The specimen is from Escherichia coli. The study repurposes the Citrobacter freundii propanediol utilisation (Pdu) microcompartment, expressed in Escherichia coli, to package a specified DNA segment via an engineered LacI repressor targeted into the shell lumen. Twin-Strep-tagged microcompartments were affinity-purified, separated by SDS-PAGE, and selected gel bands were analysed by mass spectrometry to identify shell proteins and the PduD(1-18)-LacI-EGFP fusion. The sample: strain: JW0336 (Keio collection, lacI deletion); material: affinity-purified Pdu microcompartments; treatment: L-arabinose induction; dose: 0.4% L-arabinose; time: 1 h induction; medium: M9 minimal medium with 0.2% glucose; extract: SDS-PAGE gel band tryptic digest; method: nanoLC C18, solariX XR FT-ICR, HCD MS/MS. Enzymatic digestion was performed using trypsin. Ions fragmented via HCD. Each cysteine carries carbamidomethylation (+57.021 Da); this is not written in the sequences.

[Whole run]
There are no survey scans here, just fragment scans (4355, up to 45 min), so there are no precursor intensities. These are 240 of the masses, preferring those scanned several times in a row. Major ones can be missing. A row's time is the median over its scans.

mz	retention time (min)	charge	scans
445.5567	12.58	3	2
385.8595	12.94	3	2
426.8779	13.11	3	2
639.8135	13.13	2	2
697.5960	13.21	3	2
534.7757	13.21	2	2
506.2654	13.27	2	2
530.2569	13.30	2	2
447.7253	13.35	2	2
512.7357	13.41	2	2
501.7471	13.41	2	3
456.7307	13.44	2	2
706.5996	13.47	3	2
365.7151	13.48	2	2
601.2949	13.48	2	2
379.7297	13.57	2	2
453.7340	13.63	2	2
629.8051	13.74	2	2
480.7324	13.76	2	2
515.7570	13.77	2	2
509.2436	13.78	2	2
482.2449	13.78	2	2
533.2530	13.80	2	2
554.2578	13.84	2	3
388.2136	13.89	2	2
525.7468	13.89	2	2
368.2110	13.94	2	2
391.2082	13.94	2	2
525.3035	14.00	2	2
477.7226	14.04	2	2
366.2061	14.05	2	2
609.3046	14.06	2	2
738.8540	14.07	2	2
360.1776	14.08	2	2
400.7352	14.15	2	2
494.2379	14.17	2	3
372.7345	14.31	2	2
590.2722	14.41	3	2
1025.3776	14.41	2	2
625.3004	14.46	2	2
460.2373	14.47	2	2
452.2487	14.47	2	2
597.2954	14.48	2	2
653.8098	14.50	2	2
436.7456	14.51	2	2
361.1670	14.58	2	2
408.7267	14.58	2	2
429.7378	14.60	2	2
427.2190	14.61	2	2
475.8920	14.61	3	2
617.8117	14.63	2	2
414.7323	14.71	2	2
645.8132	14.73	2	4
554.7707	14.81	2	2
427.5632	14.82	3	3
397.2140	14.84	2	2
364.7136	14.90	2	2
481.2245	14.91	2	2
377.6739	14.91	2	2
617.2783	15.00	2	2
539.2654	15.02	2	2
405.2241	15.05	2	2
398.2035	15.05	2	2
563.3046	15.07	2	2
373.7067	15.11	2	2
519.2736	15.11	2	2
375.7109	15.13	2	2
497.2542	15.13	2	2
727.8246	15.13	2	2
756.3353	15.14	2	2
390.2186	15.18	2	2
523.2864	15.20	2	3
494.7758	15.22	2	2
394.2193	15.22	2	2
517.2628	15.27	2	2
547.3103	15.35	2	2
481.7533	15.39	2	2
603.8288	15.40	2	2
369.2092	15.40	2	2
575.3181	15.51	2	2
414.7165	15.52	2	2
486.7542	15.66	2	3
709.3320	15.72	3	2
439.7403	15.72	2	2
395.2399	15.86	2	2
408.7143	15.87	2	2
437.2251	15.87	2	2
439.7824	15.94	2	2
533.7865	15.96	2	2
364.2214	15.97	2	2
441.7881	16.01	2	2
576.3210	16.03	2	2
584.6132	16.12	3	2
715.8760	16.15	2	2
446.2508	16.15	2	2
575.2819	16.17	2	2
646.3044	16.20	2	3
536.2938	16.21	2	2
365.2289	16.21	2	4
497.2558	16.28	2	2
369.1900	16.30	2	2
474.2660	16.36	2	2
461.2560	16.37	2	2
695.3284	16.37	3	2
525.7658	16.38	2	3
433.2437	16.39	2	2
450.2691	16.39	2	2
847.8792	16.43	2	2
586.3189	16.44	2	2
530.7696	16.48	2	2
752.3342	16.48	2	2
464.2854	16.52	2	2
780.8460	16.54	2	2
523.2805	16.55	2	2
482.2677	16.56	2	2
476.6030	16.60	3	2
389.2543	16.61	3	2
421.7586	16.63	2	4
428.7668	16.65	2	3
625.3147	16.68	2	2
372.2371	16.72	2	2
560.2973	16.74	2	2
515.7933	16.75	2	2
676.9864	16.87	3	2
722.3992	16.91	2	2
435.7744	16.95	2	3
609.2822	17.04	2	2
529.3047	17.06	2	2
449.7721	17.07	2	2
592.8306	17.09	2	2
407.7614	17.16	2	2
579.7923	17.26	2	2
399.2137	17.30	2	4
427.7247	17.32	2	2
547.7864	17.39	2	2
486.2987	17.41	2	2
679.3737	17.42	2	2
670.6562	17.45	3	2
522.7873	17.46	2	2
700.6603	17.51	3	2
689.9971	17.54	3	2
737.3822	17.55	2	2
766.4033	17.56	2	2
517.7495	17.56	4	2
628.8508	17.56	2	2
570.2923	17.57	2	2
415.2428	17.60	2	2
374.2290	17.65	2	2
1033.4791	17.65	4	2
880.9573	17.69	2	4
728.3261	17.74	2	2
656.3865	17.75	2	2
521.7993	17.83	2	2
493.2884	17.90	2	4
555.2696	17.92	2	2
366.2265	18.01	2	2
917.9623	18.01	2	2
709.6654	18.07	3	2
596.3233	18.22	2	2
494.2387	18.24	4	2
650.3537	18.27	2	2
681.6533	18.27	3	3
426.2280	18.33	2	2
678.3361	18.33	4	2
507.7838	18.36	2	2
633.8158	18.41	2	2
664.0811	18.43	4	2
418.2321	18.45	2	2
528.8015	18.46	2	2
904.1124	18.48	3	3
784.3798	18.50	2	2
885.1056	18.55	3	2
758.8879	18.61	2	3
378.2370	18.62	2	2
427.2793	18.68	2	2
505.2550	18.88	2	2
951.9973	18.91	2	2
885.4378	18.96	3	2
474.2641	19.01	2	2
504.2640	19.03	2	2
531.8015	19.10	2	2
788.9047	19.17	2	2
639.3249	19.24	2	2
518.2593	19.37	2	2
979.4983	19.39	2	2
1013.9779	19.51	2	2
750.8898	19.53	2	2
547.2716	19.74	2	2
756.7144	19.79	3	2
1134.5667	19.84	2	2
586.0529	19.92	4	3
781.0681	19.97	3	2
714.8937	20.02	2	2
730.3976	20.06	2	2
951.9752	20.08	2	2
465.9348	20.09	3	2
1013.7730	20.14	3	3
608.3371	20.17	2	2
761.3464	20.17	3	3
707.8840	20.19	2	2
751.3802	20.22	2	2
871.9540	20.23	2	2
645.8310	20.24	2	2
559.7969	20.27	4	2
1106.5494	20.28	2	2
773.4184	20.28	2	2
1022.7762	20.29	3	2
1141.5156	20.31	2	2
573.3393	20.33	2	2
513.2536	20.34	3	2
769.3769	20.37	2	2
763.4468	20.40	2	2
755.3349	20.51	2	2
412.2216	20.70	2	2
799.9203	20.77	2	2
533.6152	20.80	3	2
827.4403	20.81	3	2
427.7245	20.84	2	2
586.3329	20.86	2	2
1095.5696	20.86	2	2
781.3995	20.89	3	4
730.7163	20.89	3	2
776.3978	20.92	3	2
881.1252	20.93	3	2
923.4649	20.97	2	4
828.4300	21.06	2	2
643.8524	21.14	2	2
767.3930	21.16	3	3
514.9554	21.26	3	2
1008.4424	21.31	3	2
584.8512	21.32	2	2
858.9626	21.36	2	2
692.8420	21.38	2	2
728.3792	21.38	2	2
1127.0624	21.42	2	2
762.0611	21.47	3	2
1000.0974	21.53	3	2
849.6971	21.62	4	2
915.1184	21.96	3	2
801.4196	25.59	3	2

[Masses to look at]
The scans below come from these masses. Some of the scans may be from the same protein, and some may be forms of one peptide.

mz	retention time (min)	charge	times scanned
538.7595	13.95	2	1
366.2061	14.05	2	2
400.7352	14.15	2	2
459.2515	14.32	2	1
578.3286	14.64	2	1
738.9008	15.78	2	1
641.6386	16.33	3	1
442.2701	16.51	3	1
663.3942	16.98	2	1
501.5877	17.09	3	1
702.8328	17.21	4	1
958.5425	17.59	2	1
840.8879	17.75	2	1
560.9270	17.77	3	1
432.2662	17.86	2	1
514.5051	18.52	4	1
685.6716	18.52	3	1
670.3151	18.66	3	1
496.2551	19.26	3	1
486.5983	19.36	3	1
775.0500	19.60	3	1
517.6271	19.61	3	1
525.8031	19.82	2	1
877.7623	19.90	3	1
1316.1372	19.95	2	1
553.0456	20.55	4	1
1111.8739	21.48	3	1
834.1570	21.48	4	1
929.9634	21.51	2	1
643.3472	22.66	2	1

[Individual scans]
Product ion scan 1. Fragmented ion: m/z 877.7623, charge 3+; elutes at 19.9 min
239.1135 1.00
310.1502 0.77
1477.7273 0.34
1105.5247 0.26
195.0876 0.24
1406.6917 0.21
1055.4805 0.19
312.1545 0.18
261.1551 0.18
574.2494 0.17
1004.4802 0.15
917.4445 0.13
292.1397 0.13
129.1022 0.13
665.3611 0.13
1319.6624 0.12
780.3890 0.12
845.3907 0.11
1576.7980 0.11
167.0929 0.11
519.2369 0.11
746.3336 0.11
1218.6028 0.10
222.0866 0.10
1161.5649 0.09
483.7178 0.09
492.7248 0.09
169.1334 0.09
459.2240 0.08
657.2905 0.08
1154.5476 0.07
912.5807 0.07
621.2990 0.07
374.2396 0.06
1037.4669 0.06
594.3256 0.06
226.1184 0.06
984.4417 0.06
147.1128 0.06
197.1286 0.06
Proposed peptides:
1. THAPVDFDTAVASTITSHDAGYINK (99%)
Protein: Formate acetyltransferase 1 (pflB, P09373)
Ions assigned: 239.1135 [b2] | 310.1502 [b3] | 1477.7273 [y14] | 1105.5247 [y10] | 1406.6917 [y13] | 1055.4805 [b10] | 312.1545 [int(PVD)] | 261.1551 [y2] | 574.2494 [int(PVDFD)] | 1004.4802 [y9] | 917.4445 [y8] | 292.1397 [b3-H2O] | 129.1022 [y1-H2O] | 665.3611 [y6] | 1319.6624 [y12] | 780.3890 [y7] | 1576.7980 [y15] | 519.2369 [b10-H2O^2] | 1218.6028 [y11] | 1161.5649 [y22^2] | 483.7178 [b9-H2O^2] | 492.7248 [b9^2] | 169.1334 [int(PV-CO)] | 459.2240 [y8^2] | 1154.5476 [b11] | 621.2990 [b6] | 374.2396 [y3] | 1037.4669 [b10-H2O] | 594.3256 [y5] | 984.4417 [b9] | 147.1128 [y1] | 197.1286 [int(PV)]

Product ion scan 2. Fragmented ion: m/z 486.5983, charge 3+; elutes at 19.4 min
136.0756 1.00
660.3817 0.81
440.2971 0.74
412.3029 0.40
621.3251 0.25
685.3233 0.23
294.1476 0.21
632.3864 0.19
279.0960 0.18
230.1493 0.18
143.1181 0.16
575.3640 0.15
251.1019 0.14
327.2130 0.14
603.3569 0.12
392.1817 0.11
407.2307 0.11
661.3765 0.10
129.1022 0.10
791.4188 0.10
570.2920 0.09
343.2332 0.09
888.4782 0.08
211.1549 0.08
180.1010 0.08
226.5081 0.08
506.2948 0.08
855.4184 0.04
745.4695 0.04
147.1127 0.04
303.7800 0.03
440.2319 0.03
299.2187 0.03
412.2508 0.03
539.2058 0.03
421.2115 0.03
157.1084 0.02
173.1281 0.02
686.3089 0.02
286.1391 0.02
Proposed peptides:
1. RVALYGIDYLM[+15.9949]K (99%)
Protein: Formate acetyltransferase 1 (pflB, P09373)
Ions assigned: 136.0756 [Imm-Y] | 660.3817 [b6] | 440.2971 [b4] | 412.3029 [a4] | 621.3251 [y5-CH4SO] | 685.3233 [y5] | 294.1476 [y2] | 632.3864 [a6] | 279.0960 [int(DY)] | 230.1493 [y2-CH4SO] | 575.3640 [a5] | 251.1019 [int(DY-CO)] | 327.2130 [b3] | 603.3569 [b5] | 392.1817 [int(IDY)] | 407.2307 [y3] | 129.1022 [y1-H2O] | 570.2920 [y4] | 343.2332 [y3-CH4SO] | 506.2948 [y4-CH4SO] | 855.4184 [y7] | 147.1127 [y1] | 299.2187 [a3] | 286.1391 [int(GID)]

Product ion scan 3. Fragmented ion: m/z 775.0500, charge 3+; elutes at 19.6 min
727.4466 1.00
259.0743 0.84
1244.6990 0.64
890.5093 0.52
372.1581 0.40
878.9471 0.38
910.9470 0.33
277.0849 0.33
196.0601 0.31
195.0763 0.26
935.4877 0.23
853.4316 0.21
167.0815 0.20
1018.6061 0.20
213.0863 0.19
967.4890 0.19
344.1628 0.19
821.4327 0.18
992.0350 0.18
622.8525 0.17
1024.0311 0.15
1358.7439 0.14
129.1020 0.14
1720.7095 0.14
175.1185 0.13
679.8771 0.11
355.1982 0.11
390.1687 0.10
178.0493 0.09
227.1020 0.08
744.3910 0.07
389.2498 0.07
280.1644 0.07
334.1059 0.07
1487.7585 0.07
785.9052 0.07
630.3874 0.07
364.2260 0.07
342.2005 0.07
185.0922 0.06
Proposed peptides:
1. EM[+15.9949]LLDAM[+15.9949]ENPEKYPQLTIR (99%)
Protein: Formate acetyltransferase 1 (pflB, P09373)
Ions assigned: 727.4466 [y6] | 259.0743 [b2-H2O] | 1244.6990 [y10] | 890.5093 [y7] | 372.1581 [b3-H2O] | 878.9471 [y15-CH4SO^2] | 910.9470 [y15^2] | 277.0849 [b2] | 935.4877 [y16-CH4SO^2] | 853.4316 [y14^2] | 1018.6061 [y8] | 213.0863 [b2-CH4SO] | 967.4890 [y16^2] | 821.4327 [y14-CH4SO^2] | 992.0350 [y17-CH4SO^2] | 622.8525 [y10^2] | 1024.0311 [y17^2] | 1358.7439 [y11] | 175.1185 [y1] | 679.8771 [y11^2] | 355.1982 [int(PEK)] | 390.1687 [b3] | 227.1020 [int(PE)] | 744.3910 [y12^2] | 389.2498 [y3] | 334.1059 [int(DAM[+15.9949])] | 630.3874 [y5] | 364.2260 [y6^2] | 342.2005 [int(LLD)]

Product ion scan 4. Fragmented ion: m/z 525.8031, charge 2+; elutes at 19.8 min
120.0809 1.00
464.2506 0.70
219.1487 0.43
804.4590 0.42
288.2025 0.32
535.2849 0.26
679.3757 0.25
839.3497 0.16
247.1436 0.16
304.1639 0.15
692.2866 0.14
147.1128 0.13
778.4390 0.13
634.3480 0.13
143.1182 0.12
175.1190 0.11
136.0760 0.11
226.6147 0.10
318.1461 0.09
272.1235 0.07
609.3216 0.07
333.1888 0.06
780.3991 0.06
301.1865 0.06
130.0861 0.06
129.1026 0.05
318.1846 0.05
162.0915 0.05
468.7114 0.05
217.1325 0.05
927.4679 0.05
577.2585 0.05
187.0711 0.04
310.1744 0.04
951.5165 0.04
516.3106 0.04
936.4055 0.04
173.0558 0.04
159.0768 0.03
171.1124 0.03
Proposed peptides:
1. VFGLVAPGYK (99%)
Protein: Nitrite reductase (NADH) large subunit (nirB, P08201)
Ions assigned: 120.0809 [Imm-F] | 464.2506 [y4] | 219.1487 [a2] | 804.4590 [y8] | 535.2849 [y5] | 247.1436 [b2] | 304.1639 [b3] | 147.1128 [y1] | 634.3480 [y6] | 143.1182 [int(GL-CO)] | 136.0760 [Imm-Y] | 318.1461 [int(PGY)] | 130.0861 [y1-NH3] | 129.1026 [y1-H2O] | 310.1744 [y2] | 951.5165 [y9] | 516.3106 [b5] | 171.1124 [int(GL)]

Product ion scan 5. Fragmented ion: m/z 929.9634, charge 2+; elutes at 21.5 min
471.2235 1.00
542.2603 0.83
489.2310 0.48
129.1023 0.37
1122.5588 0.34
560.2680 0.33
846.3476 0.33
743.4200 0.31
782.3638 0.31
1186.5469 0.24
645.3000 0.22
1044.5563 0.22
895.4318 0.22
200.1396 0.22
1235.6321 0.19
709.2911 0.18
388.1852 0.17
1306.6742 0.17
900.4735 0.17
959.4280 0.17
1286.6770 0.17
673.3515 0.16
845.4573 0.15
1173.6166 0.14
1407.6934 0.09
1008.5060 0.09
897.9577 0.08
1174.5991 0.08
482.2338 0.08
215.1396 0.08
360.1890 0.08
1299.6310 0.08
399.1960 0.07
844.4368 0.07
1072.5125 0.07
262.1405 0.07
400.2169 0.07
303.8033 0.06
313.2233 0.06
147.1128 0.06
Proposed peptides:
1. [-17.0265]-QYITALNIIHYM[+15.9949]HDK (99%)
Protein: Formate acetyltransferase 1 (pflB, P09373)
Ions assigned: 471.2235 [b4-H2O] | 542.2603 [b5-H2O] | 489.2310 [b4] | 129.1023 [y1-H2O] | 1122.5588 [y9-CH4SO] | 560.2680 [b5] | 846.3476 [y6] | 1186.5469 [y9] | 895.4318 [y7-CH4SO] | 709.2911 [y5] | 388.1852 [b3] | 1306.6742 [y11-CH4SO] | 900.4735 [b8] | 959.4280 [y7] | 673.3515 [b6] | 897.9577 [precursor-CH4SO^2] | 482.2338 [y4-CH4SO] | 360.1890 [a3] | 1299.6310 [y10] | 399.1960 [y3] | 1072.5125 [y8] | 262.1405 [y2] | 400.2169 [int(TALN)] | 147.1128 [y1]

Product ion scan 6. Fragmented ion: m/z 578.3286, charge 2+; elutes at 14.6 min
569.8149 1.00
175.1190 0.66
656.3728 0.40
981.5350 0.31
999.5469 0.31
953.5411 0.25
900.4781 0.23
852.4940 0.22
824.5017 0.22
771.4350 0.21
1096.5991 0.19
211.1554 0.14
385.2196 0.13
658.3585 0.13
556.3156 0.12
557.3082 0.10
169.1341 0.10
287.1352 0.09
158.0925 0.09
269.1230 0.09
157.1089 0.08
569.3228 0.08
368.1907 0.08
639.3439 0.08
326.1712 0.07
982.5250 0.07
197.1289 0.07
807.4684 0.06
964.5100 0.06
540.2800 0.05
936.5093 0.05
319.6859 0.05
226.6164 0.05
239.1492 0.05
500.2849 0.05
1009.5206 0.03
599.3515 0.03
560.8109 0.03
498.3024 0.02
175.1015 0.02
Proposed peptides:
1. RVEITGPVER (99%)
Protein: Malate synthase A (aceB, P08997)
Ions assigned: 569.8149 [precursor-NH3^2] | 175.1190 [y1] | 656.3728 [b6] | 981.5350 [b9] | 999.5469 [y9] | 953.5411 [a9] | 900.4781 [y8] | 852.4940 [b8] | 824.5017 [a8] | 771.4350 [y7] | 385.2196 [b3] | 658.3585 [y6] | 557.3082 [y5] | 169.1341 [int(PV-CO)] | 287.1352 [y2-NH3] | 158.0925 [y1-NH3] | 157.1089 [y1-H2O] | 569.3228 [precursor-H2O^2] | 368.1907 [b3-NH3] | 639.3439 [b6-NH3] | 326.1712 [int(PVE)] | 982.5250 [y9-NH3] | 197.1289 [int(PV)] | 964.5100 [b9-NH3] | 540.2800 [y5-NH3] | 319.6859 [b6-H2O^2] | 239.1492 [b2-NH3] | 500.2849 [y4] | 599.3515 [b5] | 498.3024 [b4]

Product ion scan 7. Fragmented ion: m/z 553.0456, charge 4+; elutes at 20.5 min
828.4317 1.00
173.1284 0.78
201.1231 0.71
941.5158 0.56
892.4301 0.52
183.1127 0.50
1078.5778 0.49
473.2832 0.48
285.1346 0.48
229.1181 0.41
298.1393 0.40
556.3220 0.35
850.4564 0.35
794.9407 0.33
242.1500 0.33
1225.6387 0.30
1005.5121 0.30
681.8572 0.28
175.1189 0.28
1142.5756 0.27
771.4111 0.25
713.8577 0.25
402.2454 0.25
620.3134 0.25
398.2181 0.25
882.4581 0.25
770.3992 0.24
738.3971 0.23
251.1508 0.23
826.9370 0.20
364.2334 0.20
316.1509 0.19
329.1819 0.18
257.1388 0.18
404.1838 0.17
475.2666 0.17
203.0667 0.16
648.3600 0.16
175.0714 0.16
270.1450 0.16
Proposed peptides:
1. LDSLQLLHFHLGSQM[+15.9949]ANIR (99%)
Protein: Biosynthetic arginine decarboxylase (speA, Q8XCX9)
Ions assigned: 828.4317 [y8-CH4SO] | 201.1231 [a2] | 941.5158 [y9-CH4SO] | 892.4301 [y8] | 1078.5778 [y10-CH4SO] | 473.2832 [y4] | 229.1181 [b2] | 298.1393 [b3-H2O] | 556.3220 [y5-CH4SO] | 794.9407 [y14-CH4SO^2] | 1225.6387 [y11-CH4SO] | 1005.5121 [y9] | 681.8572 [y12-CH4SO^2] | 175.1189 [y1] | 1142.5756 [y10] | 771.4111 [y7-CH4SO] | 713.8577 [y12^2] | 402.2454 [y3] | 620.3134 [y5] | 398.2181 [int(LHF)] | 882.4581 [y15-NH3^2] | 770.3992 [y13^2] | 738.3971 [y13-CH4SO^2] | 826.9370 [y14^2] | 364.2334 [int(LLH)] | 316.1509 [b3] | 329.1819 [int(SLQ)]

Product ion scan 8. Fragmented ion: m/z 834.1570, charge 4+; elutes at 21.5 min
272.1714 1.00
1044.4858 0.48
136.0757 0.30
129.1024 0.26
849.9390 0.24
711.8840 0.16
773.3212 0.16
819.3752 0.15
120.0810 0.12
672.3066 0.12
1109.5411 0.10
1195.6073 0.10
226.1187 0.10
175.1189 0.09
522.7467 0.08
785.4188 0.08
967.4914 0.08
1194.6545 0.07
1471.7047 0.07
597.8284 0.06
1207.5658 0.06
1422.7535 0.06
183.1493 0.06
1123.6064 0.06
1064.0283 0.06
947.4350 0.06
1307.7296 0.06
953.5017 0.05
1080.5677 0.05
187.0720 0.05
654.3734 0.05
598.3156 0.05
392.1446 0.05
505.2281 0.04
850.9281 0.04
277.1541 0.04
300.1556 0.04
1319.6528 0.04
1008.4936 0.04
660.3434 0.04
Proposed peptides:
1. VKPIRDEDGLAIDFEIEGEYPQFGNNDPR (99%)
Protein: Formate acetyltransferase 1 (pflB, P09373)
Ions assigned: 272.1714 [y2] | 1044.4858 [y9] | 136.0757 [Imm-Y] | 849.9390 [b15^2] | 711.8840 [b13^2] | 819.3752 [y7] | 120.0810 [Imm-F] | 672.3066 [y6] | 226.1187 [int(PQ)] | 175.1189 [y1] | 522.7467 [y9^2] | 785.4188 [b14^2] | 1194.6545 [b11] | 597.8284 [b11^2] | 1422.7535 [b13] | 1123.6064 [b10] | 1064.0283 [b19^2] | 947.4350 [y8] | 1307.7296 [b12] | 953.5017 [b8] | 187.0720 [int(EG)] | 654.3734 [b12^2] | 392.1446 [int(DFE)] | 505.2281 [int(IDFE)] | 300.1556 [int(AID)]

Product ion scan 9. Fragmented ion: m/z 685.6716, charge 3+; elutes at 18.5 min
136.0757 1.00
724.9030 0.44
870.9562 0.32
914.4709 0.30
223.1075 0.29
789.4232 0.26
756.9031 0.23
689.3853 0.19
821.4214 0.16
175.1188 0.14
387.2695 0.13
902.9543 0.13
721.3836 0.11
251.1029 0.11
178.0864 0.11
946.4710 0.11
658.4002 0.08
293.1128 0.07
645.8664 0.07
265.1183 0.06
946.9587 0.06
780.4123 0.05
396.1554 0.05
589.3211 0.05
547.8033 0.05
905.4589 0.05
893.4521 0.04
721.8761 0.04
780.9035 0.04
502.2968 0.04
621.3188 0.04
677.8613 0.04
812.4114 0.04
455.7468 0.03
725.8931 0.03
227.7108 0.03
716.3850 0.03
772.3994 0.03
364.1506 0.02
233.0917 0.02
Proposed peptides:
1. YSYEASLM[+15.9949]ALHDRDVIR (99%)
Protein: Formate acetyltransferase 1 (pflB, P09373)
Ions assigned: 136.0757 [Imm-Y] | 724.9030 [y13-CH4SO^2] | 870.9562 [y15-CH4SO^2] | 914.4709 [y16-CH4SO^2] | 223.1075 [a2] | 789.4232 [y14-CH4SO^2] | 756.9031 [y13^2] | 689.3853 [y12-CH4SO^2] | 821.4214 [y14^2] | 175.1188 [y1] | 387.2695 [y3] | 902.9543 [y15^2] | 721.3836 [y12^2] | 251.1029 [b2] | 946.4710 [y16^2] | 658.4002 [y5] | 293.1128 [int(YE)] | 645.8664 [y11-CH4SO^2] | 265.1183 [int(YE-CO)] | 396.1554 [b3-H2O] | 589.3211 [y10-CH4SO^2] | 547.8033 [y9^2] | 893.4521 [y7-NH3] | 502.2968 [y4] | 621.3188 [y10^2] | 677.8613 [y11^2] | 812.4114 [y14-H2O^2] | 455.7468 [y7^2] | 364.1506 [int(YEA)] | 233.0917 [b2-H2O]

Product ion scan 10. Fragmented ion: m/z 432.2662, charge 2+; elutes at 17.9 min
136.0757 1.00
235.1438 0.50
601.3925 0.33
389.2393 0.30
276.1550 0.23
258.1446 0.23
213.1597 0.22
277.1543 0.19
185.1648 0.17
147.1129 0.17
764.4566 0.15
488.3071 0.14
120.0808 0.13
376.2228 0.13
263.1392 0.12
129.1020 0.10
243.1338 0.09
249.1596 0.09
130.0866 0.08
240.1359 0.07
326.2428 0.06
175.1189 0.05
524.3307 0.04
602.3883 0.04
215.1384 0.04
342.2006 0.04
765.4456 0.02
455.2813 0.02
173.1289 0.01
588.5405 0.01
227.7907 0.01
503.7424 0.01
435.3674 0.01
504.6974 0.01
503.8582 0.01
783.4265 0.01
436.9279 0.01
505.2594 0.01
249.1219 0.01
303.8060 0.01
Proposed peptides:
1. VYLVIEK (99%)
Protein: Biosynthetic arginine decarboxylase (speA, Q8XCX9)
Ions assigned: 136.0757 [Imm-Y] | 235.1438 [a2] | 601.3925 [y5] | 389.2393 [y3] | 276.1550 [y2] | 258.1446 [y2-H2O] | 213.1597 [int(LV)] | 277.1543 [int(YL)] | 185.1648 [int(LV-CO)] | 147.1129 [y1] | 764.4566 [y6] | 488.3071 [y4] | 376.2228 [b3] | 263.1392 [b2] | 129.1020 [y1-H2O] | 243.1338 [int(IE)] | 249.1596 [int(YL-CO)] | 130.0866 [y1-NH3] | 326.2428 [int(LVI)] | 215.1384 [int(IE-CO)] | 342.2006 [int(VIE)]

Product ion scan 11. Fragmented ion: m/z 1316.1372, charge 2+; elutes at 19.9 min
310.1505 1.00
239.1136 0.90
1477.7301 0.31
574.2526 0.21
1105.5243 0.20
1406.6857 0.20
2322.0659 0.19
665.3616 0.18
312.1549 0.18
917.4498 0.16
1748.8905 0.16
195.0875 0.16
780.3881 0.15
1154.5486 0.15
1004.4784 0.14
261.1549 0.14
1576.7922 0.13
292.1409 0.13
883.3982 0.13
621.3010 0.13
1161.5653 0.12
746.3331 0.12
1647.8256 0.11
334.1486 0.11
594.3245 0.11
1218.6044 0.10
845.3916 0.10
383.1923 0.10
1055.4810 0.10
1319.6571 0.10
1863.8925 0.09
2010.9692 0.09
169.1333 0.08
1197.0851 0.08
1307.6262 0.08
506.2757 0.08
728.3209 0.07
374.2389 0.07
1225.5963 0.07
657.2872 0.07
The same neutral mass as scan 1, in a different charge state and at about the same time. Recurring here: that scan's y9, y10, y11, y12, y13, y14, y15 and y22^2.
Proposed peptides:
1. THAPVDFDTAVASTITSHDAGYINK (99%)
Protein: Formate acetyltransferase 1 (pflB, P09373)
Ions assigned: 310.1505 [b3] | 239.1136 [b2] | 1477.7301 [y14] | 574.2526 [int(PVDFD)] | 1105.5243 [y10] | 1406.6857 [y13] | 665.3616 [y6] | 312.1549 [int(PVD)] | 917.4498 [y8] | 1748.8905 [y17] | 780.3881 [y7] | 1154.5486 [b11] | 1004.4784 [y9] | 261.1549 [y2] | 1576.7922 [y15] | 292.1409 [b3-H2O] | 883.3982 [b8] | 621.3010 [b6] | 1161.5653 [y22^2] | 1647.8256 [y16] | 594.3245 [y5] | 1218.6044 [y11] | 383.1923 [int(APVD)] | 1055.4810 [b10] | 1319.6571 [y12] | 1863.8925 [y18] | 2010.9692 [y19] | 1197.0851 [y23^2] | 1307.6262 [precursor-NH3^2] | 506.2757 [b5] | 374.2389 [y3] | 1225.5963 [b12]

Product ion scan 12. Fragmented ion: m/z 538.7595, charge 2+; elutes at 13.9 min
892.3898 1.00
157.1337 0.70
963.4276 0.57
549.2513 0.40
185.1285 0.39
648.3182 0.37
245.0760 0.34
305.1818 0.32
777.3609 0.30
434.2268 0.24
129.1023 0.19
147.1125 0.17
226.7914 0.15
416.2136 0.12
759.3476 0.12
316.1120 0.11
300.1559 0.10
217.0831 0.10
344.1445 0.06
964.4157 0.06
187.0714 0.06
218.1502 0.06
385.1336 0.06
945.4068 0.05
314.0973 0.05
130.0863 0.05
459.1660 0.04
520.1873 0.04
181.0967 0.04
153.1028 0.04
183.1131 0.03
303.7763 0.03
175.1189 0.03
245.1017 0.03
Proposed peptides:
1. LADEVDESAK (99%)
Protein: Chaperone protein HtpG (htpG, P0A6Z5)
Ions assigned: 892.3898 [y8] | 157.1337 [a2] | 963.4276 [y9] | 549.2513 [y5] | 185.1285 [b2] | 648.3182 [y6] | 245.0760 [int(DE)] | 305.1818 [y3] | 777.3609 [y7] | 434.2268 [y4] | 129.1023 [y1-H2O] | 147.1125 [y1] | 416.2136 [y4-H2O] | 759.3476 [y7-H2O] | 316.1120 [int(ADE)] | 300.1559 [b3] | 217.0831 [int(ES)] | 344.1445 [int(DEV)] | 187.0714 [int(AD)] | 218.1502 [y2] | 130.0863 [y1-NH3]

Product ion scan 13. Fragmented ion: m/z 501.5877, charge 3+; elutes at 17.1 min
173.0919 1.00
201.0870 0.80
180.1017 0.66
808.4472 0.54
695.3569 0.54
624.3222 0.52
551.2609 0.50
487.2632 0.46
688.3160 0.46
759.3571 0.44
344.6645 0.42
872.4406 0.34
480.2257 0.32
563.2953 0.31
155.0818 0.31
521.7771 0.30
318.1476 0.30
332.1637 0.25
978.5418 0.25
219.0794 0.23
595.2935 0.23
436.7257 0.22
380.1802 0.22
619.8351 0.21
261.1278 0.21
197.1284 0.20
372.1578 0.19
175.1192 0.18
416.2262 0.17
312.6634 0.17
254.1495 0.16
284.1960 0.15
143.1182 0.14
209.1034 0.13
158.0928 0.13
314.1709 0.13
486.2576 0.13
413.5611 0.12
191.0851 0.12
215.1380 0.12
Proposed peptides:
1. AELM[+15.9949]AVLAHAGM[+15.9949]TR (99%)
Protein: Biosynthetic arginine decarboxylase (speA, Q8XCX9)
Ions assigned: 173.0919 [a2] | 201.0870 [b2] | 808.4472 [y8-CH4SO] | 695.3569 [y7-CH4SO] | 624.3222 [y6-CH4SO] | 551.2609 [y5] | 487.2632 [y5-CH4SO] | 688.3160 [y6] | 759.3571 [y7] | 344.6645 [y6^2] | 872.4406 [y8] | 480.2257 [y4] | 563.2953 [y11-CH4SO^2] | 521.7771 [y10^2] | 318.1476 [int(M[+15.9949]AV)] | 332.1637 [int(LM[+15.9949]A)] | 978.5418 [y10-CH4SO] | 219.0794 [int(M[+15.9949]A)] | 595.2935 [y11^2] | 436.7257 [y8^2] | 380.1802 [y7^2] | 261.1278 [int(LM[+15.9949])] | 175.1192 [y1] | 416.2262 [y4-CH4SO] | 312.6634 [y6-CH4SO^2] | 284.1960 [int(AVL)] | 209.1034 [int(AH)] | 158.0928 [y1-NH3] | 314.1709 [b3] | 486.2576 [y9^2] | 191.0851 [int(M[+15.9949]A-CO)]

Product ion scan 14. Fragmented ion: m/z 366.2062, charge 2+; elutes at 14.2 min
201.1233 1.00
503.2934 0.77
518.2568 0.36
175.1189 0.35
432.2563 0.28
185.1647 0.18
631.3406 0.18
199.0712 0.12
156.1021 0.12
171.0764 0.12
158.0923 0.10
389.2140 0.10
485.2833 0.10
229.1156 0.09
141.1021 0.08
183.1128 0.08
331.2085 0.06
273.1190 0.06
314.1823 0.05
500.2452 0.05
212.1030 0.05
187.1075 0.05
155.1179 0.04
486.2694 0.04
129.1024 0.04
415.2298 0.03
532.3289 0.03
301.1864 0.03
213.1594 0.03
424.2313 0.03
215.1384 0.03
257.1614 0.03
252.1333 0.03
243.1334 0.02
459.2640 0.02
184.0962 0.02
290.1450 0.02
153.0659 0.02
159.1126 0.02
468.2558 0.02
Proposed peptides:
1. DIATGVR (95%)
Protein: Biosynthetic arginine decarboxylase (speA, Q8XCX9)
Ions assigned: 201.1233 [a2] | 503.2934 [y5] | 175.1189 [y1] | 432.2563 [y4] | 158.0923 [y1-NH3] | 485.2833 [y5-H2O] | 229.1156 [b2] | 331.2085 [y3] | 314.1823 [y3-NH3] | 486.2694 [y5-NH3] | 415.2298 [y4-NH3] | 257.1614 [y2-NH3]

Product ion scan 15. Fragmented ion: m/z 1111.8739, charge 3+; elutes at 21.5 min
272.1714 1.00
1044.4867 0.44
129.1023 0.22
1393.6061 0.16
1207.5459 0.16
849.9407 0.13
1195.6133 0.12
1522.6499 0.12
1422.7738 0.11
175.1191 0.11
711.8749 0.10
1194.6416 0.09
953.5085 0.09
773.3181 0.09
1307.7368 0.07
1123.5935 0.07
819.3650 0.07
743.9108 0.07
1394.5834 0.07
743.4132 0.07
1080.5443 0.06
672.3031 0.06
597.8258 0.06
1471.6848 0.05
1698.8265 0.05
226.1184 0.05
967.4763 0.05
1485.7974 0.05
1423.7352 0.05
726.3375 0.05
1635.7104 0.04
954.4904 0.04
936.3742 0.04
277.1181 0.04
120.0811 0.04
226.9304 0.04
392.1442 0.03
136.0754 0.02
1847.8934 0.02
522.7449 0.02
Same neutral mass as scan 8, at another charge and at about the same time. Recurring here: scan 8's b13^2, b15^2, y1, y2, y6, y7, y9 and y9^2.
Proposed peptides:
1. VKPIRDEDGLAIDFEIEGEYPQFGNNDPR (99%)
Protein: Formate acetyltransferase 1 (pflB, P09373)
Ions assigned: 272.1714 [y2] | 1044.4867 [y9] | 1393.6061 [y12] | 1207.5459 [y10] | 849.9407 [b15^2] | 1522.6499 [y13] | 1422.7738 [b13] | 175.1191 [y1] | 711.8749 [b13^2] | 1194.6416 [b11] | 953.5085 [b8] | 1307.7368 [b12] | 1123.5935 [b10] | 819.3650 [y7] | 672.3031 [y6] | 597.8258 [b11^2] | 226.1184 [int(PQ)] | 726.3375 [int(PIRDED)] | 1635.7104 [y14] | 277.1181 [int(FE)] | 120.0811 [Imm-F] | 392.1442 [int(DFE)] | 136.0754 [Imm-Y] | 522.7449 [y9^2]

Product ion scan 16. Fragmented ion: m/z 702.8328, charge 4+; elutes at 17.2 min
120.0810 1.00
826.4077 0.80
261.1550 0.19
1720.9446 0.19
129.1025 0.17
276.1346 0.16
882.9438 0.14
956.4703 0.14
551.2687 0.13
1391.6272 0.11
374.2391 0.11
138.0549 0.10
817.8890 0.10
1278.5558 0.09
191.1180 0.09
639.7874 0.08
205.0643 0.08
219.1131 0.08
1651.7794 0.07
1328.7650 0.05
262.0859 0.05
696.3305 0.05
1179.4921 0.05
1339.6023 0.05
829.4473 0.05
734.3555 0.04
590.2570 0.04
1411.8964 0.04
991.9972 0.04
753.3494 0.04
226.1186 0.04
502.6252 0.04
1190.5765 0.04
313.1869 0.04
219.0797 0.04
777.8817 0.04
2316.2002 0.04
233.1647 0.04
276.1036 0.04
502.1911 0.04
Proposed peptides:
1. GAFAM[+15.9949]GGM[+15.9949]AAFIPSKDEEHNNQVLNK (90%)
Protein: Malate synthase A (aceB, P08997)
Ions assigned: 120.0810 [Imm-F] | 826.4077 [y14^2] | 261.1550 [y2] | 129.1025 [y1-H2O] | 276.1346 [b3] | 882.9438 [y15^2] | 956.4703 [y16^2] | 551.2687 [y14^3] | 374.2391 [y3] | 817.8890 [y14-NH3^2] | 191.1180 [int(AF-CO)] | 205.0643 [int(M[+15.9949]G)] | 219.1131 [int(AF)] | 1651.7794 [y14] | 262.0859 [int(M[+15.9949]GG)] | 1339.6023 [y11] | 829.4473 [y7] | 734.3555 [y12^2] | 991.9972 [y17^2] | 313.1869 [int(PSK)] | 219.0797 [int(AM[+15.9949])] | 777.8817 [y13^2]

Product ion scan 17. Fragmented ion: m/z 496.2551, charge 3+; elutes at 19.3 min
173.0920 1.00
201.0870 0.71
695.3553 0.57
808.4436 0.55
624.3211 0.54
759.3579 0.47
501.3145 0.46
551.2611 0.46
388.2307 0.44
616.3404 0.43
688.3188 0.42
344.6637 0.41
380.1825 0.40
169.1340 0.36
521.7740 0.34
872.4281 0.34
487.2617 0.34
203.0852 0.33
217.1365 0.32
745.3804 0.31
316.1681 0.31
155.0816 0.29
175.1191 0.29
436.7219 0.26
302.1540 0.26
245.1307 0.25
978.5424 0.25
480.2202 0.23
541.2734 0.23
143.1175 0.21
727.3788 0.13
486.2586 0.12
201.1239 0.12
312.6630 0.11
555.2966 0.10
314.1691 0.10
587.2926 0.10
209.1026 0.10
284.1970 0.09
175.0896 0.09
Against scan 13, the neutral mass is about 16.00 Da lighter. Shared peaks include scan 13's y6, y6^2, y7, y7^2, y8, y8^2, y9^2 and y10^2. Moved by the same mass, divided by the ion's charge: scan 13's y11^2 to 587.2926.
Proposed peptides:
1. AELMAVLAHAGM[+15.9949]TR (99%)
Protein: Biosynthetic arginine decarboxylase (speA, Q8XCX9)
Ions assigned: 173.0920 [a2] | 201.0870 [b2] | 695.3553 [y7-CH4SO] | 808.4436 [y8-CH4SO] | 624.3211 [y6-CH4SO] | 759.3579 [y7] | 551.2611 [y5] | 688.3188 [y6] | 344.6637 [y6^2] | 380.1825 [y7^2] | 521.7740 [y10^2] | 872.4281 [y8] | 487.2617 [y5-CH4SO] | 203.0852 [int(MA)] | 217.1365 [int(LM-CO)] | 316.1681 [int(LMA)] | 175.1191 [y1] | 436.7219 [y8^2] | 302.1540 [int(MAV)] | 245.1307 [int(LM)] | 978.5424 [y10-CH4SO] | 480.2202 [y4] | 486.2586 [y9^2] | 312.6630 [y6-CH4SO^2] | 555.2966 [y11-CH4SO^2] | 314.1691 [b3] | 587.2926 [y11^2] | 209.1026 [int(AH)] | 284.1970 [int(AVL)] | 175.0896 [int(MA-CO)]

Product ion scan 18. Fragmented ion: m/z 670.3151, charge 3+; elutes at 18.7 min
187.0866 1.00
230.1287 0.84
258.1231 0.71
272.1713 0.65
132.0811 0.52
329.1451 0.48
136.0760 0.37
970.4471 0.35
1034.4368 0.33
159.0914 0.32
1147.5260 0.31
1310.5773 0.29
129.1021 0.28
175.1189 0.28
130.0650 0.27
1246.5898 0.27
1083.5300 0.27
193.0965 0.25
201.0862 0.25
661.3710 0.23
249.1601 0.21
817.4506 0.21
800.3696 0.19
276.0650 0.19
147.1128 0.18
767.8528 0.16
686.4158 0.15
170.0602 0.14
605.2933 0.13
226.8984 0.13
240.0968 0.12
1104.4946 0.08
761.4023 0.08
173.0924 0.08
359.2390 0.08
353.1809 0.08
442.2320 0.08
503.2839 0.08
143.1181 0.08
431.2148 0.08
Proposed peptides:
1. AWAEQLYLSM[+15.9949]CHEVQK (90%)
Protein: Biosynthetic arginine decarboxylase (speA, Q8XCX9)
Ions assigned: 230.1287 [a2] | 258.1231 [b2] | 329.1451 [int(AEQ)] | 136.0760 [Imm-Y] | 1034.4368 [y8] | 159.0914 [Imm-W] | 1147.5260 [y9] | 1310.5773 [y10] | 129.1021 [y1-H2O] | 1246.5898 [y10-CH4SO] | 1083.5300 [y9-CH4SO] | 800.3696 [y6] | 147.1128 [y1] | 767.8528 [y12-NH3^2] | 442.2320 [int(AEQL)] | 503.2839 [y4]

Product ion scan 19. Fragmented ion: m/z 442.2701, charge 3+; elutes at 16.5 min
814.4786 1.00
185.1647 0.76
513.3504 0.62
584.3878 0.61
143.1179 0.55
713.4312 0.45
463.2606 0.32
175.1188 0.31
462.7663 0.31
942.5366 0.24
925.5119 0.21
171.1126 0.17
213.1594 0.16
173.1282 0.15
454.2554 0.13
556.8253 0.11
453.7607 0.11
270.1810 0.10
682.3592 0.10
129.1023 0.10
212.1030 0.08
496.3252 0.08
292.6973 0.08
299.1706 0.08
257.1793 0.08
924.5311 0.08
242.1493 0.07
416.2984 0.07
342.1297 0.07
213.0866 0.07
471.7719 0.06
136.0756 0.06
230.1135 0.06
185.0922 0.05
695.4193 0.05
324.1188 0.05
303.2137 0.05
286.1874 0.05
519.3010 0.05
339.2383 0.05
Proposed peptides:
1. IVGLQTEAPLKR (99%)
Protein: Formate acetyltransferase 1 (pflB, P09373)
Ions assigned: 814.4786 [y7] | 185.1647 [a2] | 513.3504 [y4] | 584.3878 [y5] | 143.1179 [int(GL-CO)] | 713.4312 [y6] | 463.2606 [y8-NH3^2] | 175.1188 [y1] | 462.7663 [y8-H2O^2] | 942.5366 [y8] | 925.5119 [y8-NH3] | 171.1126 [int(GL)] | 213.1594 [b2] | 556.8253 [y10^2] | 270.1810 [b3] | 212.1030 [int(QT-H2O)] | 496.3252 [y4-NH3] | 292.6973 [y5^2] | 299.1706 [int(GLQ)] | 257.1793 [y4^2] | 924.5311 [y8-H2O] | 242.1493 [int(LQ)] | 416.2984 [y3] | 471.7719 [y8^2] | 230.1135 [int(QT)] | 695.4193 [y6-H2O] | 303.2137 [y2] | 286.1874 [y2-NH3] | 339.2383 [int(PLK)]

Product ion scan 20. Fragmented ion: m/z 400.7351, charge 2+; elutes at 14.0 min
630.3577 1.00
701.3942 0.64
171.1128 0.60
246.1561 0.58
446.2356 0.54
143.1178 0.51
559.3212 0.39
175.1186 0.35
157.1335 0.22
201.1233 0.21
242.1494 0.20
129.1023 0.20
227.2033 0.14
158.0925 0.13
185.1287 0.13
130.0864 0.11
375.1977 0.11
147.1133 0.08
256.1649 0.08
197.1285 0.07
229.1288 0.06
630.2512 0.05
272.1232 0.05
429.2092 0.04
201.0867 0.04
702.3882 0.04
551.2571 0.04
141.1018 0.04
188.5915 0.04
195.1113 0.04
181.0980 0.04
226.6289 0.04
Proposed peptides:
1. VAALAEAR (99%)
Protein: Polyribonucleotide nucleotidyltransferase (pnp, Q8X9M3)
Ions assigned: 630.3577 [y6] | 701.3942 [y7] | 171.1128 [b2] | 246.1561 [y2] | 446.2356 [y4] | 143.1178 [a2] | 559.3212 [y5] | 175.1186 [y1] | 157.1335 [int(AL-CO)] | 242.1494 [b3] | 158.0925 [y1-NH3] | 185.1287 [int(AL)] | 375.1977 [y3] | 256.1649 [int(AAL)] | 229.1288 [y2-NH3] | 272.1232 [int(AEA)] | 429.2092 [y4-NH3] | 201.0867 [int(AE)]

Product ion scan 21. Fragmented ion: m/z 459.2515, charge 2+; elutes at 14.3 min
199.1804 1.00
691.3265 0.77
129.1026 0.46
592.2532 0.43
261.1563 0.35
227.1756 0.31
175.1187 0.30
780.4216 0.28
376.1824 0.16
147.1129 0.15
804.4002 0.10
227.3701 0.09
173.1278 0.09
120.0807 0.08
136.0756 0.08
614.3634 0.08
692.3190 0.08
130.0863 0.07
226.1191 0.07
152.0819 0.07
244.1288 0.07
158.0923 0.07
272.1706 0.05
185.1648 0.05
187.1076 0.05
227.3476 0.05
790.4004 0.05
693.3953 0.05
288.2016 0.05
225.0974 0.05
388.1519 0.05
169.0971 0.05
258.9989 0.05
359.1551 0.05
Proposed peptides:
1. LIVSEDNK (99%)
Protein: Nitrite reductase (NADH) large subunit (nirB, P08201)
Ions assigned: 199.1804 [a2] | 691.3265 [y6] | 129.1026 [y1-H2O] | 592.2532 [y5] | 261.1563 [y2] | 227.1756 [b2] | 376.1824 [y3] | 147.1129 [y1] | 130.0863 [y1-NH3] | 244.1288 [y2-NH3] | 187.1076 [int(VS)] | 169.0971 [int(VS-H2O)] | 359.1551 [y3-NH3]

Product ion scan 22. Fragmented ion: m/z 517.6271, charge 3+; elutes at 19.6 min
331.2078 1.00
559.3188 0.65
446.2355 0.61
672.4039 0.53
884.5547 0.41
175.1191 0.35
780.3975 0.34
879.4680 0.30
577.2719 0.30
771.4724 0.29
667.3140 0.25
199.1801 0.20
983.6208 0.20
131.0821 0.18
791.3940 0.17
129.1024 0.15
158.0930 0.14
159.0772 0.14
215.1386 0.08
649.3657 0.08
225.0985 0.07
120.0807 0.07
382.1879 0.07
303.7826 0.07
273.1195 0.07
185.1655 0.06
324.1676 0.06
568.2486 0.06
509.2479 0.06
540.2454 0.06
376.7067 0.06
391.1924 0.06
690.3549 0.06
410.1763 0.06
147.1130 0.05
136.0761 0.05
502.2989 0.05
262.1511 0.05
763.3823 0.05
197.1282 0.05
Proposed peptides:
1. GTNASHVLVLIDGVR (99%)
Protein: Vitamin B12 transporter BtuB (btuB, P06129)
Ions assigned: 331.2078 [y3] | 559.3188 [y5] | 446.2355 [y4] | 672.4039 [y6] | 884.5547 [y8] | 175.1191 [y1] | 780.3975 [b8] | 879.4680 [b9] | 771.4724 [y7] | 667.3140 [b7] | 983.6208 [y9] | 131.0821 [a2] | 158.0930 [y1-NH3] | 159.0772 [b2] | 225.0985 [int(SH)] | 382.1879 [b8-NH3^2] | 273.1195 [b3] | 324.1676 [int(SHV)] | 568.2486 [b6] | 410.1763 [int(NASH)]

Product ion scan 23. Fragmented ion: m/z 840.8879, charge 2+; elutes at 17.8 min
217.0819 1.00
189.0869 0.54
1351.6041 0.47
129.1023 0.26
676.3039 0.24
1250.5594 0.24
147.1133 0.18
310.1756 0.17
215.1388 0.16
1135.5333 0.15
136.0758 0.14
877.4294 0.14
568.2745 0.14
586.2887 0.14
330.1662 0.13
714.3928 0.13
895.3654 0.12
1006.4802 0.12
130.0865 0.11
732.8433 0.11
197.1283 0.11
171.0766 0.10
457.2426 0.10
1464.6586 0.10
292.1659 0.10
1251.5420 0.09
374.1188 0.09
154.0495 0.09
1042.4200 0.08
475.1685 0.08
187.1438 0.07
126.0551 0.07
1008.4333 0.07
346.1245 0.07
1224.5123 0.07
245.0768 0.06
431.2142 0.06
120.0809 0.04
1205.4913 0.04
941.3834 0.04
Proposed peptides:
1. SEITDEEYKEFYK (99%)
Protein: Chaperone protein HtpG (htpG, P0A6Z5)
Ions assigned: 217.0819 [b2] | 189.0869 [a2] | 1351.6041 [y10] | 129.1023 [y1-H2O] | 676.3039 [y10^2] | 1250.5594 [y9] | 147.1133 [y1] | 310.1756 [y2] | 215.1388 [int(IT)] | 1135.5333 [y8] | 136.0758 [Imm-Y] | 877.4294 [y6] | 568.2745 [y8^2] | 586.2887 [y4] | 330.1662 [b3] | 714.3928 [y5] | 1006.4802 [y7] | 130.0865 [y1-NH3] | 732.8433 [y11^2] | 197.1283 [int(IT-H2O)] | 457.2426 [y3] | 292.1659 [y2-H2O] | 374.1188 [int(DEE)] | 475.1685 [int(TDEE)] | 187.1438 [int(IT-CO)] | 346.1245 [int(TDE)] | 1224.5123 [b10] | 245.0768 [int(DE)] | 431.2142 [b4] | 120.0809 [Imm-F]

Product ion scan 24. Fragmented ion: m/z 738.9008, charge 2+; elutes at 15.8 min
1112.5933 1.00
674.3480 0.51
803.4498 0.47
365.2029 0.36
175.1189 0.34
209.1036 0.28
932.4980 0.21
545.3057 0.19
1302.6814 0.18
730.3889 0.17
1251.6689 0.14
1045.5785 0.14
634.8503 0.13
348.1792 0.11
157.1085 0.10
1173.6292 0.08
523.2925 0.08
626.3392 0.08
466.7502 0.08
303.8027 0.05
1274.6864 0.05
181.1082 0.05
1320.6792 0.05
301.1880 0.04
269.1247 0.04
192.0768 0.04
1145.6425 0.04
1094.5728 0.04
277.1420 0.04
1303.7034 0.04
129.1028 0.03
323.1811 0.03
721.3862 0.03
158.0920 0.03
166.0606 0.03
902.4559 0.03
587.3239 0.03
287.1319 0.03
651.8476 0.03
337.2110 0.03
Proposed peptides:
1. AHRPIIDELQER (99%)
Protein: Biosynthetic arginine decarboxylase (speA, Q8XCX9)
Ions assigned: 1112.5933 [y9] | 674.3480 [y5] | 803.4498 [b7] | 365.2029 [b3] | 175.1189 [y1] | 209.1036 [b2] | 932.4980 [b8] | 545.3057 [y4] | 1302.6814 [b11] | 730.3889 [precursor-NH3^2] | 1251.6689 [y10-NH3] | 1045.5785 [b9] | 634.8503 [y10^2] | 348.1792 [b3-NH3] | 157.1085 [y1-H2O] | 1173.6292 [b10] | 523.2925 [b9^2] | 626.3392 [y10-NH3^2] | 466.7502 [b8^2] | 1274.6864 [a11] | 181.1082 [a2] | 1145.6425 [a10] | 1094.5728 [y9-H2O] | 158.0920 [y1-NH3] | 902.4559 [y7] | 587.3239 [b10^2] | 287.1319 [y2-NH3] | 651.8476 [b11^2] | 337.2110 [a3]

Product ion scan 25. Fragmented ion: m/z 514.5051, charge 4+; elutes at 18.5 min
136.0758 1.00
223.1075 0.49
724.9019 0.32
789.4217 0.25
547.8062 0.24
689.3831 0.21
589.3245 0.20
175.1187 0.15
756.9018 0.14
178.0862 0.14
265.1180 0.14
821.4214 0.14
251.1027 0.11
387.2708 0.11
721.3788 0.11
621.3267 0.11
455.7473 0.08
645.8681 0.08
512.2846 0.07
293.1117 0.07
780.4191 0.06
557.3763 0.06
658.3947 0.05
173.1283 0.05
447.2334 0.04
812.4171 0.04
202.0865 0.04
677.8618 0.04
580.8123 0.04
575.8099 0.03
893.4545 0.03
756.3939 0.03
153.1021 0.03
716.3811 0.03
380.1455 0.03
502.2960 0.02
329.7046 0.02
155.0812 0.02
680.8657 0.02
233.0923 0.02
The same neutral mass as scan 9, at another charge and at about the same time. The peaks in common include scan 9's y5, y7^2, y9^2, y10^2, y11^2, y12^2, y13^2 and y14^2.
Proposed peptides:
1. YSYEASLM[+15.9949]ALHDRDVIR (99%)
Protein: Formate acetyltransferase 1 (pflB, P09373)
Ions assigned: 136.0758 [Imm-Y] | 223.1075 [a2] | 724.9019 [y13-CH4SO^2] | 789.4217 [y14-CH4SO^2] | 547.8062 [y9^2] | 689.3831 [y12-CH4SO^2] | 589.3245 [y10-CH4SO^2] | 175.1187 [y1] | 756.9018 [y13^2] | 265.1180 [int(YE-CO)] | 821.4214 [y14^2] | 251.1027 [b2] | 387.2708 [y3] | 721.3788 [y12^2] | 621.3267 [y10^2] | 455.7473 [y7^2] | 645.8681 [y11-CH4SO^2] | 512.2846 [y8^2] | 293.1117 [int(YE)] | 658.3947 [y5] | 447.2334 [y7-NH3^2] | 812.4171 [y14-H2O^2] | 677.8618 [y11^2] | 893.4545 [y7-NH3] | 756.3939 [y6-NH3] | 380.1455 [int(SYE)] | 502.2960 [y4] | 329.7046 [y5^2] | 233.0923 [b2-H2O]

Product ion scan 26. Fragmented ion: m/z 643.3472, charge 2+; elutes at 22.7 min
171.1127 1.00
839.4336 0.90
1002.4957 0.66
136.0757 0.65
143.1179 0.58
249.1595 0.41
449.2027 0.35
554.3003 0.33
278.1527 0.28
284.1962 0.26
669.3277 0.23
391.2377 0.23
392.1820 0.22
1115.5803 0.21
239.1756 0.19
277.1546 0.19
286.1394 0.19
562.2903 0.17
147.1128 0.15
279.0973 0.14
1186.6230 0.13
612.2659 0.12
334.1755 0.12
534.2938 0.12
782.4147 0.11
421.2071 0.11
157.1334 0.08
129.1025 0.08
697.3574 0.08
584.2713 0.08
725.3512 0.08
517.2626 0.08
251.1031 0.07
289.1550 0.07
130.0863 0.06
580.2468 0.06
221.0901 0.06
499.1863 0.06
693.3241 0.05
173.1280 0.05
Proposed peptides:
1. VALYGIDYLMK (99%)
Protein: Formate acetyltransferase 1 (pflB, P09373)
Ions assigned: 171.1127 [b2] | 839.4336 [y7] | 1002.4957 [y8] | 136.0757 [Imm-Y] | 143.1179 [a2] | 249.1595 [int(LY-CO)] | 449.2027 [int(YGID)] | 554.3003 [y4] | 278.1527 [y2] | 284.1962 [b3] | 669.3277 [y5] | 391.2377 [y3] | 392.1820 [int(IDY)] | 1115.5803 [y9] | 277.1546 [int(LY)] | 286.1394 [int(GID)] | 147.1128 [y1] | 279.0973 [int(DY)] | 1186.6230 [y10] | 334.1755 [int(LYG)] | 782.4147 [y6] | 129.1025 [y1-H2O] | 251.1031 [int(DY-CO)] | 130.0863 [y1-NH3] | 221.0901 [int(YG)]

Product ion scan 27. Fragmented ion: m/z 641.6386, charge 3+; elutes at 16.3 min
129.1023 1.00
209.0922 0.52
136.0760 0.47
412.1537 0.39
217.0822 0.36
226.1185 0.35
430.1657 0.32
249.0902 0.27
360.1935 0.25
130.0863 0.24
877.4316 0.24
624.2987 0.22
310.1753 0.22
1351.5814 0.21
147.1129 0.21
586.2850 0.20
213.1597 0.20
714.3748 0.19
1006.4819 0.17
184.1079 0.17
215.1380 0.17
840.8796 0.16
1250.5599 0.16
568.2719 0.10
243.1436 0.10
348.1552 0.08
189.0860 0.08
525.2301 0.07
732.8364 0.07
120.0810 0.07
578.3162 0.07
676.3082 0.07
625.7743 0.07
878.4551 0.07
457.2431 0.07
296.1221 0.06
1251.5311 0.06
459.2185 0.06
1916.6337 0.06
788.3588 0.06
Relative to scan 23, the neutral mass is about 242.13 Da heavier. Shared peaks include that scan's y4, y6, y7, y8^2, y9, y10, y10^2 and y11^2. Shifted by that mass: that scan's b2 to 459.2185 (b4 here).
Proposed peptides:
1. NKSEITDEEYKEFYK (99%)
Protein: Chaperone protein HtpG (htpG, P0A6Z5)
Ions assigned: 129.1023 [y1-H2O] | 136.0760 [Imm-Y] | 217.0822 [int(SE)] | 226.1185 [b2-NH3] | 130.0863 [y1-NH3] | 877.4316 [y6] | 310.1753 [y2] | 1351.5814 [y10] | 147.1129 [y1] | 586.2850 [y4] | 714.3748 [y5] | 1006.4819 [y7] | 215.1380 [int(IT)] | 840.8796 [y13^2] | 1250.5599 [y9] | 568.2719 [y8^2] | 243.1436 [b2] | 189.0860 [int(SE-CO)] | 732.8364 [y11^2] | 120.0810 [Imm-F] | 676.3082 [y10^2] | 625.7743 [y9^2] | 457.2431 [y3] | 459.2185 [b4] | 788.3588 [y12-H2O^2]

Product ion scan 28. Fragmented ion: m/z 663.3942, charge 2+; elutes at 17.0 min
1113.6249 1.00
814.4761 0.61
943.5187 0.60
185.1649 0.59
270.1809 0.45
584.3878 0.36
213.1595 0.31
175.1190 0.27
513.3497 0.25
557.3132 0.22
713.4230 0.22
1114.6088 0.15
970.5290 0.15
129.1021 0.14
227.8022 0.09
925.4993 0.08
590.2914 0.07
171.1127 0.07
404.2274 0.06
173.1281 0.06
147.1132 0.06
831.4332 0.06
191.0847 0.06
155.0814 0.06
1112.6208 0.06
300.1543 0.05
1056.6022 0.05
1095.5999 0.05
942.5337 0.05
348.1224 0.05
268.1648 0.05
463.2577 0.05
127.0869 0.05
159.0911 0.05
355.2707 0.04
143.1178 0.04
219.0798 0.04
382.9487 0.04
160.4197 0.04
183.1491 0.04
Relative to scan 19, this peptide measures about 0.99 Da heavier. The peaks in common include that scan's b2, b3, y1, y4, y5, y6 and y7. Moved by the same mass, divided by the ion's charge: that scan's y8 to 943.5187, y10^2 to 557.3132.
Proposed peptides:
1. IVGLQ[+0.9840]TEAPLKR (99%)
Protein: Formate acetyltransferase 1 (pflB, P09373)
Ions assigned: 1113.6249 [y10] | 814.4761 [y7] | 943.5187 [y8] | 185.1649 [a2] | 270.1809 [b3] | 584.3878 [y5] | 213.1595 [b2] | 175.1190 [y1] | 513.3497 [y4] | 557.3132 [y10^2] | 713.4230 [y6] | 925.4993 [y8-H2O] | 171.1127 [int(GL)] | 300.1543 [int(GLQ[+0.9840])] | 1056.6022 [y9] | 463.2577 [y8-H2O^2] | 143.1178 [int(GL-CO)]

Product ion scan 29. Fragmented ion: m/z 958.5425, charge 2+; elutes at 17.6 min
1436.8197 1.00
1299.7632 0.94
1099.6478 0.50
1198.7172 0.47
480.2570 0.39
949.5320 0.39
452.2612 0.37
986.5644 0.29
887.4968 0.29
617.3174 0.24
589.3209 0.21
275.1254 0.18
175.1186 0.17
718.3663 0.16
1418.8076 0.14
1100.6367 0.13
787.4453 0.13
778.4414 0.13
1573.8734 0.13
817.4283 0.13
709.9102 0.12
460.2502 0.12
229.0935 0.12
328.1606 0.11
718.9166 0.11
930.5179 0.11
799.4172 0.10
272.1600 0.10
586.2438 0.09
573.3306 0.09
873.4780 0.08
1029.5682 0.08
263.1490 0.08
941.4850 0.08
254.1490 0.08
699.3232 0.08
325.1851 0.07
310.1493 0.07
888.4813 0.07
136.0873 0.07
Proposed peptides:
1. AVTAHHTVLVSNIIGVER (99%)
Protein: Biosynthetic arginine decarboxylase (speA, Q8XCX9)
Ions assigned: 1436.8197 [y13] | 1299.7632 [y12] | 1099.6478 [y10] | 1198.7172 [y11] | 480.2570 [b5] | 949.5320 [precursor-H2O^2] | 452.2612 [a5] | 986.5644 [y9] | 887.4968 [y8] | 617.3174 [b6] | 589.3209 [a6] | 275.1254 [int(HH)] | 175.1186 [y1] | 718.3663 [b7] | 1418.8076 [y13-H2O] | 787.4453 [y14^2] | 778.4414 [y14-H2O^2] | 1573.8734 [y14] | 817.4283 [b8] | 709.9102 [y13-H2O^2] | 460.2502 [y4] | 718.9166 [y13^2] | 930.5179 [b9] | 799.4172 [b8-H2O] | 272.1600 [b3] | 573.3306 [y5] | 873.4780 [y16^2] | 254.1490 [b3-H2O] | 325.1851 [b4-H2O] | 310.1493 [int(TAH)]

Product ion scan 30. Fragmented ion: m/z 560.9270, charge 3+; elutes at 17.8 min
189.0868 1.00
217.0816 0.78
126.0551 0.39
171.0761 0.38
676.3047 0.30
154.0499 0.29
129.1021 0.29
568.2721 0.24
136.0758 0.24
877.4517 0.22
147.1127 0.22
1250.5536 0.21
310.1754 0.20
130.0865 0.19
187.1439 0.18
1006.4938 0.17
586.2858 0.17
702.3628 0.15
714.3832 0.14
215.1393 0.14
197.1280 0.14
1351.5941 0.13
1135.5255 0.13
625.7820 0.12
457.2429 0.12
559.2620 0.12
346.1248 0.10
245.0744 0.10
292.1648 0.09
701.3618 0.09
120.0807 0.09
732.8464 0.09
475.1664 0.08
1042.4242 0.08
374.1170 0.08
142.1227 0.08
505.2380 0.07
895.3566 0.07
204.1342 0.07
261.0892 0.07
The same neutral mass as scan 23, at another charge and at about the same time. Shared peaks include scan 23's y5, y7, y8, y8^2, y9, y10, y10^2 and y11^2.
Proposed peptides:
1. SEITDEEYKEFYK (99%)
Protein: Chaperone protein HtpG (htpG, P0A6Z5)
Ions assigned: 189.0868 [a2] | 217.0816 [b2] | 676.3047 [y10^2] | 129.1021 [y1-H2O] | 568.2721 [y8^2] | 136.0758 [Imm-Y] | 877.4517 [y6] | 147.1127 [y1] | 1250.5536 [y9] | 310.1754 [y2] | 130.0865 [y1-NH3] | 187.1439 [int(IT-CO)] | 1006.4938 [y7] | 586.2858 [y4] | 714.3832 [y5] | 215.1393 [int(IT)] | 197.1280 [int(IT-H2O)] | 1351.5941 [y10] | 1135.5255 [y8] | 625.7820 [y9^2] | 457.2429 [y3] | 559.2620 [y8-H2O^2] | 346.1248 [int(TDE)] | 245.0744 [int(DE)] | 292.1648 [y2-H2O] | 120.0807 [Imm-F] | 732.8464 [y11^2] | 475.1664 [int(TDEE)] | 374.1170 [int(DEE)]

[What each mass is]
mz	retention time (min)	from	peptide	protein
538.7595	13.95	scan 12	LADEVDESAK	htpG
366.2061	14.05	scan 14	DIATGVR	speA
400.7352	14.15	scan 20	VAALAEAR	pnp
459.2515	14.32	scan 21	LIVSEDNK	nirB
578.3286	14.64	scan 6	RVEITGPVER	aceB
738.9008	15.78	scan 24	AHRPIIDELQER	speA
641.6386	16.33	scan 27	NKSEITDEEYKEFYK	htpG
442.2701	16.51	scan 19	IVGLQTEAPLKR	pflB
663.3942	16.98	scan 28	IVGLQ[+0.9840]TEAPLKR	pflB
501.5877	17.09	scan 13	AELM[+15.9949]AVLAHAGM[+15.9949]TR	speA
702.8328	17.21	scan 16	GAFAM[+15.9949]GGM[+15.9949]AAFIPSKDEEHNNQVLNK	aceB
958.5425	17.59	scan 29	AVTAHHTVLVSNIIGVER	speA
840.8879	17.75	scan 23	SEITDEEYKEFYK	htpG
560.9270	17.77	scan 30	SEITDEEYKEFYK	htpG
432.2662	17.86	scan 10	VYLVIEK	speA
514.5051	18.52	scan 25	YSYEASLM[+15.9949]ALHDRDVIR	pflB
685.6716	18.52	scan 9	YSYEASLM[+15.9949]ALHDRDVIR	pflB
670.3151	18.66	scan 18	AWAEQLYLSM[+15.9949]CHEVQK	speA
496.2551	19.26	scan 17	AELMAVLAHAGM[+15.9949]TR	speA
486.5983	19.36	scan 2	RVALYGIDYLM[+15.9949]K	pflB
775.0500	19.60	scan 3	EM[+15.9949]LLDAM[+15.9949]ENPEKYPQLTIR	pflB
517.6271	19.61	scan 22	GTNASHVLVLIDGVR	btuB
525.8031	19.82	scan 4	VFGLVAPGYK	nirB
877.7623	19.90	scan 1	THAPVDFDTAVASTITSHDAGYINK	pflB
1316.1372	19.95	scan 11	THAPVDFDTAVASTITSHDAGYINK	pflB
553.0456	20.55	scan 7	LDSLQLLHFHLGSQM[+15.9949]ANIR	speA
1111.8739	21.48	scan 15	VKPIRDEDGLAIDFEIEGEYPQFGNNDPR	pflB
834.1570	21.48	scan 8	VKPIRDEDGLAIDFEIEGEYPQFGNNDPR	pflB
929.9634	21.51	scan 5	[-17.0265]-QYITALNIIHYM[+15.9949]HDK	pflB
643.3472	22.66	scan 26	VALYGIDYLMK	pflB

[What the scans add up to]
- Scans 1, 2, 3, 5, 8, 9, 11, 15, 19, 25, 26 and 28: 8 peptides of Formate acetyltransferase 1 (pflB, P09373). These scans cover residues 68-92, 97-108, 184-195, 490-521, 545-573 and 714-732 of its 760 residues.
- Scans 4 and 21: 2 peptides of Nitrite reductase (NADH) large subunit (nirB, P08201). These scans cover residues 289-298 and 359-366 of its 847 residues.
- Scans 6 and 16: 2 peptides of Malate synthase A (aceB, P08997). These scans cover residues 91-100 and 323-348 of its 533 residues.
- Scans 7, 10, 13, 14, 17, 18, 24 and 29: 7 peptides of Biosynthetic arginine decarboxylase (speA, Q8XCX9). These scans cover residues 153-166, 193-199, 263-288, 364-381, 446-461 and 469-480 of its 658 residues.
- Scans 12, 23, 27 and 30: 3 peptides of Chaperone protein HtpG (htpG, P0A6Z5). These scans cover residues 237-251 and 493-502 of its 624 residues.